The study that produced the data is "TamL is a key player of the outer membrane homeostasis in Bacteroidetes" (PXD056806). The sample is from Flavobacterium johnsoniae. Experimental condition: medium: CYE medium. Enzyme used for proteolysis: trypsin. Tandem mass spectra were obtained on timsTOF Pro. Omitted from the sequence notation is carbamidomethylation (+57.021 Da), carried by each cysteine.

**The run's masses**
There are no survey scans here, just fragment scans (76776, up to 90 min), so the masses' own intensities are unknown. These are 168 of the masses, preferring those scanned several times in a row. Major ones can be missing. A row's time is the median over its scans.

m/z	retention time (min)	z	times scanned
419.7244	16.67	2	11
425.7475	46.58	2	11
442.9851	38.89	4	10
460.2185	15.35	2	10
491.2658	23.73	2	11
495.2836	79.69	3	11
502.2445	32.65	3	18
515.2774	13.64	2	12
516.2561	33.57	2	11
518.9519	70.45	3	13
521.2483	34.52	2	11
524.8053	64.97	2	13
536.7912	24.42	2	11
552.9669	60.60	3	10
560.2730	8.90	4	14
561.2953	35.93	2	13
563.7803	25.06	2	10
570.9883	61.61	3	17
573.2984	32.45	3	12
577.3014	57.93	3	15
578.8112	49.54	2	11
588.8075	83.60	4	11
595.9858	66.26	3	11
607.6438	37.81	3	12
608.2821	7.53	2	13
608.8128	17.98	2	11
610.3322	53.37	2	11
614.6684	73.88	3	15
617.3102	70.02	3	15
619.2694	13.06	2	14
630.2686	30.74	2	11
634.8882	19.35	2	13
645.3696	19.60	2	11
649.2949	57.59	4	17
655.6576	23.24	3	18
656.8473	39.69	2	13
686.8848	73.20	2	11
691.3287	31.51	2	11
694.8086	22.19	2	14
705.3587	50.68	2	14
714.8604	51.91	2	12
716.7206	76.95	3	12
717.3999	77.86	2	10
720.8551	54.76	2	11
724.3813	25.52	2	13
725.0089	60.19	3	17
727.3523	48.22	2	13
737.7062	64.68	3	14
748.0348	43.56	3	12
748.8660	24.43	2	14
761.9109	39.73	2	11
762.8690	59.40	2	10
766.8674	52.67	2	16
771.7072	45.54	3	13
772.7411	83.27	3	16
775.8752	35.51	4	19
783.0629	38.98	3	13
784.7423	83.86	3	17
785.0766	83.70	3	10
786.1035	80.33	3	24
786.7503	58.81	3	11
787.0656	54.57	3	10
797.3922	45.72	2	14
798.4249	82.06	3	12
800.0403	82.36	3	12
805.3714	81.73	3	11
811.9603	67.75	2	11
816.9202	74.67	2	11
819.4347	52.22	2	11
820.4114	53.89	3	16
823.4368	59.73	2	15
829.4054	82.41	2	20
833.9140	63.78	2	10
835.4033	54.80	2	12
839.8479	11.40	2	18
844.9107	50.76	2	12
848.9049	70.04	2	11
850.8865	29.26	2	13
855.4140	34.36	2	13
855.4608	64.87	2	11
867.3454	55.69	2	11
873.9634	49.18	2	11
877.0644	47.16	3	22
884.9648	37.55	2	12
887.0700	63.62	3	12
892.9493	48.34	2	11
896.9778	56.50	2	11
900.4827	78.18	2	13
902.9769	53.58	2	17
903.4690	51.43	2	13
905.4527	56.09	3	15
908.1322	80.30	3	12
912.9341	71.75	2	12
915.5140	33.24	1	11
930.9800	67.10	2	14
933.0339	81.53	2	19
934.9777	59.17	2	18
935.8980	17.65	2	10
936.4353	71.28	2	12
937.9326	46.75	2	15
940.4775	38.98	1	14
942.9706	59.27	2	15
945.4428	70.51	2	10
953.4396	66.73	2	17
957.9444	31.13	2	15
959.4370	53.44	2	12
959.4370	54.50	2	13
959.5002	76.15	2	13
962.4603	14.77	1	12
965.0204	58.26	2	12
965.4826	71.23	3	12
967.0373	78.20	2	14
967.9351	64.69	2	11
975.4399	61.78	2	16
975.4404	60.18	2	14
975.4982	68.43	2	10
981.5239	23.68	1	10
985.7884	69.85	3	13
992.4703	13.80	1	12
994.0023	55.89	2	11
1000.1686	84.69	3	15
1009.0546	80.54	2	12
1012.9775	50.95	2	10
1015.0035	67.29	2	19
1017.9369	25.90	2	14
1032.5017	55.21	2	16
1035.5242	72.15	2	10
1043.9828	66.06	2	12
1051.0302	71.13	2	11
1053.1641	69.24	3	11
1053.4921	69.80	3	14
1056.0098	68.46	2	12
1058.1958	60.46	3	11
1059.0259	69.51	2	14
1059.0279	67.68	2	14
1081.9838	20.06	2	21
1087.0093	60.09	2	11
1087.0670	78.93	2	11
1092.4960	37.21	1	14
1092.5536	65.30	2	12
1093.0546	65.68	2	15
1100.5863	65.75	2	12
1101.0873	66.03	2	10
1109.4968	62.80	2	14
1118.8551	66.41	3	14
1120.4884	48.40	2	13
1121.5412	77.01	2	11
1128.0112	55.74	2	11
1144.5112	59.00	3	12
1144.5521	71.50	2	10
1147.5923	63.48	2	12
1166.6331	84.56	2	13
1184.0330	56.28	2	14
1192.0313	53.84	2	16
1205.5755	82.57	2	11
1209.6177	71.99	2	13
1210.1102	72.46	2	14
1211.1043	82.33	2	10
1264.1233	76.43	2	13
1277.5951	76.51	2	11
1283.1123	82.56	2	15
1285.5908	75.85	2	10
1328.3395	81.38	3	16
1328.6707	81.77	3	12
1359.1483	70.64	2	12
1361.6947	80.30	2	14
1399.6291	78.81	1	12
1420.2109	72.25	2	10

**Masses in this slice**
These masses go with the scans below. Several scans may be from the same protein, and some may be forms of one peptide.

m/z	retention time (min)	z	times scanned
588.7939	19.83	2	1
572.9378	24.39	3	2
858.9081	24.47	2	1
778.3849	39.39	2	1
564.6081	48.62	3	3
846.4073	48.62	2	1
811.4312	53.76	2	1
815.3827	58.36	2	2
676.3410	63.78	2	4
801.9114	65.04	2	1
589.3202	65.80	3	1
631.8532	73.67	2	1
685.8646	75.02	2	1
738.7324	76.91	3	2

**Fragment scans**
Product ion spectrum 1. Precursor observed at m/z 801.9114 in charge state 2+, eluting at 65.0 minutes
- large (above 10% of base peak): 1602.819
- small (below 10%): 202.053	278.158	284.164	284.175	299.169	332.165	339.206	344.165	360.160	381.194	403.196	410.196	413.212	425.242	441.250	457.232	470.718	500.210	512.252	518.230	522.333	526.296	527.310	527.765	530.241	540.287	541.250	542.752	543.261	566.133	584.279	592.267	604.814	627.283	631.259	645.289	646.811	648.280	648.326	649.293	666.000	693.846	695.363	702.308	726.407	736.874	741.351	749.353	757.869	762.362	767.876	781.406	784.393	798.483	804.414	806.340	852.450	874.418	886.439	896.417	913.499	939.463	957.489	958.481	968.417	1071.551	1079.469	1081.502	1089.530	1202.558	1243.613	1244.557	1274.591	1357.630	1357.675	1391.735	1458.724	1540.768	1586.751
Suggested sequence: GFREEADYLYLVK, probability 0.90
Fragment annotation: 522.333 -> y4 | 541.250 -> b9++ | 798.483 -> y6 | 913.499 -> y7 | 968.417 -> b8 | 1081.502 -> b9 | 1244.557 -> b10 | 1357.630 -> b11 | 1602.819 -> p
Probable second peptide in the scan: AM[+15.9949]LANMACSLIEHK, charge 2, m/z 802.88; its peaks: 284.175 -> y2 | 332.165 -> b3 | 526.296 -> y4 | 957.489 -> y8 | 1079.469 -> b10

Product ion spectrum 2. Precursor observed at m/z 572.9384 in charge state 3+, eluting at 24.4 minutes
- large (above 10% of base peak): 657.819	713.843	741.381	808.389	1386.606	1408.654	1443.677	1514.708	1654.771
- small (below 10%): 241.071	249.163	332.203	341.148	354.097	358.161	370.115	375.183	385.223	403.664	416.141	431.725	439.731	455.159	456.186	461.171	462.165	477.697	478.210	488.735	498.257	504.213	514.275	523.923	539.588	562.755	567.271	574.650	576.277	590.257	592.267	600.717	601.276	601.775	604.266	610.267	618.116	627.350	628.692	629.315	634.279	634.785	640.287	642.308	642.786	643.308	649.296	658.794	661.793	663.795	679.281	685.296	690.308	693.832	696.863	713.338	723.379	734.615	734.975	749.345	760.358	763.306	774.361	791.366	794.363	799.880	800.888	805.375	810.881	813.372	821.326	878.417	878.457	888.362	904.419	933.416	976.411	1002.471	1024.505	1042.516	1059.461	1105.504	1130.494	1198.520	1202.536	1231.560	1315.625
Suggested sequence: TTAELCYHNLEHTK, probability 0.99
Fragment annotation: 385.223 -> y3 | 439.731 -> y7++ | 498.257 -> b5-H2O | 514.275 -> y4 | 567.271 -> p-NH3+++ | 592.267 -> y9-H2O++ | 601.276 -> y9++ | 601.775 -> y9++ isotope | 627.350 -> y5 | 649.296 -> y10-NH3++ | 657.819 -> y10++ | 713.338 -> y11-H2O++ | 723.379 -> y6-H2O | 741.381 -> y6 | 749.345 -> y12-NH3++ | 799.880 -> y13-NH3++ | 808.389 -> y13++ | 878.457 -> y7 | 976.411 -> b8 | 1024.505 -> y8-NH3 | 1443.677 -> y11 | 1514.708 -> y12

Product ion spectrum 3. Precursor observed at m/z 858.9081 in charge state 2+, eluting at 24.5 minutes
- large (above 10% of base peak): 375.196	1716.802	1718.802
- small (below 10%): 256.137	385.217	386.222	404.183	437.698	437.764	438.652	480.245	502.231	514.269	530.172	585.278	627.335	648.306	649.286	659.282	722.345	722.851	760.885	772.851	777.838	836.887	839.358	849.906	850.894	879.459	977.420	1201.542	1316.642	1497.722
Same neutral mass as scan 2, in a different charge state and at about the same time. Shared peaks include that scan's y3, y4 and y5.
Suggested sequence: TTAELCYHNLEHTK, probability 0.90
Fragment annotation: 385.217 -> y3 | 514.269 -> y4 | 627.335 -> y5 | 722.345 -> y11++ | 722.851 -> y11++ isotope | 839.358 -> b7 | 849.906 -> p-H2O++ | 1201.542 -> y9 | 1716.802 -> p

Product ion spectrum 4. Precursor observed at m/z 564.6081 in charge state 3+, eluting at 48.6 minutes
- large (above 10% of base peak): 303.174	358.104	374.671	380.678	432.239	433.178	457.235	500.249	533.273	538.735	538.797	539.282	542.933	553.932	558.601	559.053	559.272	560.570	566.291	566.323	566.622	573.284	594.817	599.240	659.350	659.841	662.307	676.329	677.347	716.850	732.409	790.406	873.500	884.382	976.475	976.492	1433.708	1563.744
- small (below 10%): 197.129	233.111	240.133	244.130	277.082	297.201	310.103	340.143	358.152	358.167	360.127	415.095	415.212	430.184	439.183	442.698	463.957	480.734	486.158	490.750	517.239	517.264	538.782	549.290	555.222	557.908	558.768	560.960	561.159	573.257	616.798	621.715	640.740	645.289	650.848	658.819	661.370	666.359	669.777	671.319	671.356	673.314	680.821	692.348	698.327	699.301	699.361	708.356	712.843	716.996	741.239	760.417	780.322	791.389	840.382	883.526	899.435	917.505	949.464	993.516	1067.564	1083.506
Suggested sequence: QMDELVWKETEQR, probability 0.99
Fragment annotation: 303.174 -> y2 | 358.104 -> b3-NH3 | 486.158 -> b4-H2O | 533.273 -> y4 | 558.601 -> p-H2O+++ | 594.817 -> y9++ | 599.240 -> b5-H2O | 645.289 -> y5-NH3 | 659.350 -> y10++ | 662.307 -> y5 | 698.327 -> b6-H2O | 699.301 -> b6-NH3 | 708.356 -> y11-NH3++ | 716.850 -> y11++ | 790.406 -> y6 | 884.382 -> b7-H2O | 976.492 -> y7 | 1563.744 -> y12

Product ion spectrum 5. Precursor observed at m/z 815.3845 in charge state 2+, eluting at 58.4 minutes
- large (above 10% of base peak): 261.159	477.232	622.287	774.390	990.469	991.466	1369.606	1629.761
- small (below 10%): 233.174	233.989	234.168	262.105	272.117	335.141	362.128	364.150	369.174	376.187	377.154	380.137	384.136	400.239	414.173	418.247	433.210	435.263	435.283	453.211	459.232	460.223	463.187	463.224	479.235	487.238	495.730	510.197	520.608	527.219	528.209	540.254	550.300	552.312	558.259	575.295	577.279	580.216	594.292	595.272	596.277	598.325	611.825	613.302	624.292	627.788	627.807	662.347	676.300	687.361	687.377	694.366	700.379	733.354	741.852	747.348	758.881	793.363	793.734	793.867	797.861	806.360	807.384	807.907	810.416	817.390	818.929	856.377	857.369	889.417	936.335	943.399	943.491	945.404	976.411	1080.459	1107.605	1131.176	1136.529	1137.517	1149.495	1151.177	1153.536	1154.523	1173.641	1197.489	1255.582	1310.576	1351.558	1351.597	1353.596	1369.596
Suggested sequence: FIDTYTDSHDIFR, probability 0.99
Fragment annotation: 261.159 -> b2 | 376.187 -> b3 | 418.247 -> y3-NH3 | 453.211 -> int SHDI | 459.232 -> b4-H2O | 477.232 -> b4 | 495.730 -> y8++ | 550.300 -> y4 | 622.287 -> b5-H2O | 627.788 -> y10++ | 676.300 -> y11-H2O++ | 687.361 -> y5 | 741.852 -> y12++ | 774.390 -> y6 | 806.360 -> p-H2O++ | 856.377 -> b7 | 889.417 -> y7 | 943.399 -> b8 | 990.469 -> y8 | 991.466 -> y8 isotope | 1080.459 -> b9 | 1153.536 -> y9 | 1351.597 -> y11-H2O | 1369.606 -> y11 | 1629.761 -> p

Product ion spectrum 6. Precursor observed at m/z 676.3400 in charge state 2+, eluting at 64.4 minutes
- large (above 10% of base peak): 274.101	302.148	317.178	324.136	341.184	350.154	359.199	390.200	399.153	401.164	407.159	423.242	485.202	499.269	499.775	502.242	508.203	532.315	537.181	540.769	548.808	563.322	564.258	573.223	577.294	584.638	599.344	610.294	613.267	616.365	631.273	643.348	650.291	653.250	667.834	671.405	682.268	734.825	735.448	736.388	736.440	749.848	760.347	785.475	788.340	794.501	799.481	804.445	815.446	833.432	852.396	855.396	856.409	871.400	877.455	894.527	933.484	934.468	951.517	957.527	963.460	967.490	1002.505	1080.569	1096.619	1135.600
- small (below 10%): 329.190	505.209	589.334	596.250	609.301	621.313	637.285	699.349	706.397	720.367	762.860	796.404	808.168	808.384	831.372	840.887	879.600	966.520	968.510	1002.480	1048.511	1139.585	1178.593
Suggested sequence: EAAEFTSLLENK, probability 0.90
Fragment annotation: 390.200 -> y3 | 401.164 -> b4 | 599.344 -> y5-NH3 | 616.365 -> y5 | 631.273 -> b6-H2O | 667.834 -> p-NH3++ | 804.445 -> y7 | 951.517 -> y8 | 1080.569 -> y9

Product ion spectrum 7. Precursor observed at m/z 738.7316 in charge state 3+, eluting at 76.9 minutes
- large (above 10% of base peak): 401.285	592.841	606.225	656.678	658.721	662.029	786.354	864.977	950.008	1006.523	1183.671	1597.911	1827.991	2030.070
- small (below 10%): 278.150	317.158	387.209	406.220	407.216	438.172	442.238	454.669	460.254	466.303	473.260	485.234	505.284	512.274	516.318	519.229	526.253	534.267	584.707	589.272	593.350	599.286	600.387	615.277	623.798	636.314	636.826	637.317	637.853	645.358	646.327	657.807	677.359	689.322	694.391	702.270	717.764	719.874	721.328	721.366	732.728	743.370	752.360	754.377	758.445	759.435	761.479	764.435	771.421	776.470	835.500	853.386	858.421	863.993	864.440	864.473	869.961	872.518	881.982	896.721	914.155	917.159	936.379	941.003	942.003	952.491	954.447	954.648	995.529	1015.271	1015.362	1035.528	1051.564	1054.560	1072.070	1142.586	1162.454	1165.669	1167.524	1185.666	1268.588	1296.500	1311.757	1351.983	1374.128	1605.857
Suggested sequence: AIMATEANTKPTNLIEDILR, probability 0.99
Fragment annotation: 387.209 -> b4 | 401.285 -> y3 | 516.318 -> y4 | 599.286 -> b6-H2O | 645.358 -> y5 | 677.359 -> y18+++ | 719.874 -> b14-H2O++ | 732.728 -> p-H2O+++ | 758.445 -> y6 | 941.003 -> y17-H2O++ | 950.008 -> y17++ | 1006.523 -> y18-H2O++ | 1072.070 -> y19++ | 1165.669 -> y10-H2O | 1183.671 -> y10 | 1311.757 -> y11 | 1597.911 -> y14 | 1827.991 -> y16 | 2030.070 -> y18

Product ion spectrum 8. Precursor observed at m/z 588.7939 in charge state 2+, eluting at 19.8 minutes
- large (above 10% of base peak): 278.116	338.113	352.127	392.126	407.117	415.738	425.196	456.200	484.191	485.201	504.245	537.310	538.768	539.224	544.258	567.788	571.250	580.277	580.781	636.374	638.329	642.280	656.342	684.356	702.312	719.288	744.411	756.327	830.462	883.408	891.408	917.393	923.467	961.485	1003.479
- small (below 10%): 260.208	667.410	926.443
Suggested sequence: TNMHGVNYIK, probability 0.99
Fragment annotation: 415.738 -> y7++ | 425.196 -> int MHGV | 484.191 -> b4 | 537.310 -> y4 | 580.277 -> p-NH3++ | 580.781 -> p-NH3++ isotope | 636.374 -> y5 | 830.462 -> y7 | 917.393 -> b8 | 961.485 -> y8

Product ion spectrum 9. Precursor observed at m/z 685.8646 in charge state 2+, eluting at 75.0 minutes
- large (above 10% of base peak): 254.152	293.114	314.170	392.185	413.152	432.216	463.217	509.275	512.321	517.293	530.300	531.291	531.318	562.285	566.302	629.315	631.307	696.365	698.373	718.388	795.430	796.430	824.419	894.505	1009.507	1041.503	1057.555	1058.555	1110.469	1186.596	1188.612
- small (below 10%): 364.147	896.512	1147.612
Suggested sequence: IAEYVVSLFDSK, probability 0.99
Fragment annotation: 314.170 -> b3 | 463.217 -> int AEYV | 629.315 -> y11++ | 696.365 -> y6 | 795.430 -> y7 | 894.505 -> y8 | 1057.555 -> y9 | 1186.596 -> y10

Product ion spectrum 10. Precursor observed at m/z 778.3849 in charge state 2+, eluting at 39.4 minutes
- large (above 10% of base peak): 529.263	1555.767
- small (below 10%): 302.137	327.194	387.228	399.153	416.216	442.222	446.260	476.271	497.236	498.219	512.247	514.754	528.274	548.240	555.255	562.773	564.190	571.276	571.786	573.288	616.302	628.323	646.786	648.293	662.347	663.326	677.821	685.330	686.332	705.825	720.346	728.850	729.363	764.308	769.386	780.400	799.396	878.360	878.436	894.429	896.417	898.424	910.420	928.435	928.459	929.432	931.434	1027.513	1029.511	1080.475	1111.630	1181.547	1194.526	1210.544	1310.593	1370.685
Suggested sequence: QGLTEVGYEVSM[+15.9949]VK, probability 0.90
Fragment annotation: 529.263 -> b5 | 628.323 -> b6 | 769.386 -> p-H2O++ | 928.435 -> y8 | 1027.513 -> y9 | 1310.593 -> b12 | 1370.685 -> y12 | 1555.767 -> p

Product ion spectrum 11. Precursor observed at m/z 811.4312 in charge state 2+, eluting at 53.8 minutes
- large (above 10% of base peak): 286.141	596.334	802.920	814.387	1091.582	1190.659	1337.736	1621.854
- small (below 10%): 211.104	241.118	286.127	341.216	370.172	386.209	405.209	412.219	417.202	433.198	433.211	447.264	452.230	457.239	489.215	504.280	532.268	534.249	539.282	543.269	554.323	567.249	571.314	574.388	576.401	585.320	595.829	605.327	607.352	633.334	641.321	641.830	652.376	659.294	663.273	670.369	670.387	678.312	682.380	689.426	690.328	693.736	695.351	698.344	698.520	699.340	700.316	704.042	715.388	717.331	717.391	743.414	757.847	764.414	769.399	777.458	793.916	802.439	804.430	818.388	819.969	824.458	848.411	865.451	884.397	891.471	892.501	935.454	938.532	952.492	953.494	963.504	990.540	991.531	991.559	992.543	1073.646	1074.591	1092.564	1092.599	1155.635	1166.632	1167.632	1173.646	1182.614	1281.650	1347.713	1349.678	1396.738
Suggested sequence: QVLDTISGLKDNYR, probability 0.99
Fragment annotation: 211.104 -> b2-NH3 | 341.216 -> b3 | 452.230 -> y3 | 539.282 -> b5-H2O | 567.249 -> y4 | 641.321 -> y11++ | 652.376 -> b6-H2O | 670.369 -> b6 | 678.312 -> y5-NH3 | 695.351 -> y5 | 802.439 -> p-H2O++ | 802.920 -> p-NH3++ | 848.411 -> y7-NH3 | 865.451 -> y7 | 935.454 -> y8-NH3 | 952.492 -> y8 | 1166.632 -> y10 | 1167.632 -> y10 isotope | 1281.650 -> y11 | 1621.854 -> p
Probable second peptide in the scan: GEVFVTVDSDSIVKK, charge 2, m/z 811.94; its peaks: 286.141 -> b3 | 433.211 -> b4 | 1190.659 -> y11 | 1337.736 -> y12

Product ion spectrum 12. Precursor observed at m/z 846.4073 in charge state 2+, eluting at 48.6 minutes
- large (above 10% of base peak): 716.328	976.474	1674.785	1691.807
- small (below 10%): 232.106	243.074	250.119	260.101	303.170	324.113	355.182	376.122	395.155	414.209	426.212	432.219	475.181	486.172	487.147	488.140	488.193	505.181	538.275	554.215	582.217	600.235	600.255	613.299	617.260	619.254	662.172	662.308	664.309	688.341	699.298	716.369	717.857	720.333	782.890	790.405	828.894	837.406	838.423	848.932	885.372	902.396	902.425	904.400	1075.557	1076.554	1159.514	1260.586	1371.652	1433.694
The same neutral mass as scan 4, in a different charge state and at about the same time. Recurring here: that scan's y5, y6 and y7.
Suggested sequence: QMDELVWKETEQR, probability 0.90
Fragment annotation: 414.209 -> y3-H2O | 432.219 -> y3 | 486.172 -> b4-H2O | 487.147 -> b4-NH3 | 538.275 -> y8++ | 600.235 -> b5-NH3 | 617.260 -> b5 | 662.308 -> y5 | 699.298 -> b6-NH3 | 716.328 -> b6 | 790.405 -> y6 | 837.406 -> p-H2O++ | 885.372 -> b7-NH3 | 902.396 -> b7 | 976.474 -> y7 | 1075.557 -> y8 | 1260.586 -> b10 | 1691.807 -> p

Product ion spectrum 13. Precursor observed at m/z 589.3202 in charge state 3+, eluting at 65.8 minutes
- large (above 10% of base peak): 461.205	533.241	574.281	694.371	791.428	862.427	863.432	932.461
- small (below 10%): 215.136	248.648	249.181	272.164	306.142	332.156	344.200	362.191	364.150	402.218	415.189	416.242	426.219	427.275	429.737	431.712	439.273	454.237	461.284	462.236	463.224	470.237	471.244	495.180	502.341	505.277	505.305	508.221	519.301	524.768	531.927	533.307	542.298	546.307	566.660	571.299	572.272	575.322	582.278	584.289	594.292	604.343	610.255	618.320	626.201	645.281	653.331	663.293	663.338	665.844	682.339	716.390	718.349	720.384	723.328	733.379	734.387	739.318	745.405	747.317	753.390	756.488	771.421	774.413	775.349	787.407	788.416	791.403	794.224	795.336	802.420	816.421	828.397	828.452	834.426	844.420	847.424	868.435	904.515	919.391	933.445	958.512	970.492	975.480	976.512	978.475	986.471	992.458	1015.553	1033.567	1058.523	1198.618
Suggested sequence: AKGFTVEEIPYAEIAK, probability 0.99
Fragment annotation: 306.142 -> int GFT | 332.156 -> int PYA | 364.150 -> int YAE | 431.712 -> b8++ | 461.205 -> int PYAE | 471.244 -> int VEEI | 505.277 -> b5 | 574.281 -> int PYAEI | 604.343 -> b6 | 618.320 -> b11++ | 694.371 -> y6 | 718.349 -> b13++ | 733.379 -> b7 | 774.413 -> y7-NH3 | 791.428 -> y7 | 844.420 -> b8-H2O | 862.427 -> b8 | 863.432 -> b8 isotope | 904.515 -> y8 | 1015.553 -> y9-H2O | 1033.567 -> y9

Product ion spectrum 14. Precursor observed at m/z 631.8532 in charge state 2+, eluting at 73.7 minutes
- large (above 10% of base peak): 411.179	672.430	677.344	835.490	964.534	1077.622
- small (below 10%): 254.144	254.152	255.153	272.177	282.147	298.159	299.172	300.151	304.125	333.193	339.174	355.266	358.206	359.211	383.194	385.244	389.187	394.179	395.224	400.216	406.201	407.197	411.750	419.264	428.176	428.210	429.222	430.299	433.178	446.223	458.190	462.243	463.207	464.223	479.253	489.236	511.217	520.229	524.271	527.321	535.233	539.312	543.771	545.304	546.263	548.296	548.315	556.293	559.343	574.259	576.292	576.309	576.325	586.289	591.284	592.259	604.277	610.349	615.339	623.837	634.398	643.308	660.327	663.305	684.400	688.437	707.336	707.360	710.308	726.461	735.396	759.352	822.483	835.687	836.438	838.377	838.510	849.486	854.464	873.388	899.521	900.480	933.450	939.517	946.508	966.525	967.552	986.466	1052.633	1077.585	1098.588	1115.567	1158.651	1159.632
Suggested sequence: ANIEYLEGLIK, probability 0.99
Fragment annotation: 282.147 -> b3-NH3 | 299.172 -> b3 | 400.216 -> a4 | 411.179 -> b4-NH3 | 428.210 -> b4 | 430.299 -> y4 | 539.312 -> y9++ | 559.343 -> y5 | 574.259 -> b5-NH3 | 591.284 -> b5 | 672.430 -> y6 | 835.490 -> y7 | 873.388 -> b8-NH3 | 946.508 -> y8-H2O | 964.534 -> y8 | 986.466 -> b9-NH3 | 1077.622 -> y9 | 1098.588 -> b10-H2O

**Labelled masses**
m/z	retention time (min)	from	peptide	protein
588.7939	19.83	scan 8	TNMHGVNYIK	arginine deiminase (A5FN10)
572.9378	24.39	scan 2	TTAELCYHNLEHTK	Metal dependent phosphohydrolase (A5FBE2)
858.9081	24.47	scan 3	TTAELCYHNLEHTK	Metal dependent phosphohydrolase (A5FBE2)
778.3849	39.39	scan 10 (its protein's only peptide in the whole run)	QGLTEVGYEVSM[+15.9949]VK	DeoR C terminal sensor domain-containing protein (A0A1M5J3U3) (rests on one peptide)
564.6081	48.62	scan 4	QMDELVWKETEQR	Metal dependent phosphohydrolase (A5FBE2)
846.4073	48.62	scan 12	QMDELVWKETEQR	Metal dependent phosphohydrolase (A5FBE2)
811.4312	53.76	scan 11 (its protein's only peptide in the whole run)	QVLDTISGLKDNYR	RNA polymerase subunit sigma (A0A1J7BQA7) (rests on one peptide)
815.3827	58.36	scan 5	FIDTYTDSHDIFR	Acyl carrier protein phosphodiesterase (A0A1M5UK53)
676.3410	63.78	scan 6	EAAEFTSLLENK	Thiol-disulfide isomerase or thioredoxin (A0A1M5H5D7)
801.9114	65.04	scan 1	GFREEADYLYLVK	arginine deiminase (A5FN10)
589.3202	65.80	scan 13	AKGFTVEEIPYAEIAK	arginine deiminase (A5FN10)
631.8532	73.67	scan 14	ANIEYLEGLIK	Metal dependent phosphohydrolase (A5FBE2)
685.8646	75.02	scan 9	IAEYVVSLFDSK	Metal dependent phosphohydrolase (A5FBE2)
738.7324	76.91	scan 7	AIMATEANTKPTNLIEDILR	Metal dependent phosphohydrolase (A5FBE2)

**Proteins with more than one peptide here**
- Scans 1, 8 and 13: 3 peptides of arginine deiminase (Fjoh_0366, A5FN10). These scans cover residues 163-172, 217-229 and 274-289 of its 304 residues.
- Scans 2, 3, 4, 7, 9, 12 and 14: 5 peptides of Metal dependent phosphohydrolase (Fjoh_4472, A5FBE2). These scans cover residues 12-37, 107-126, 140-152 and 188-198 of its 200 residues.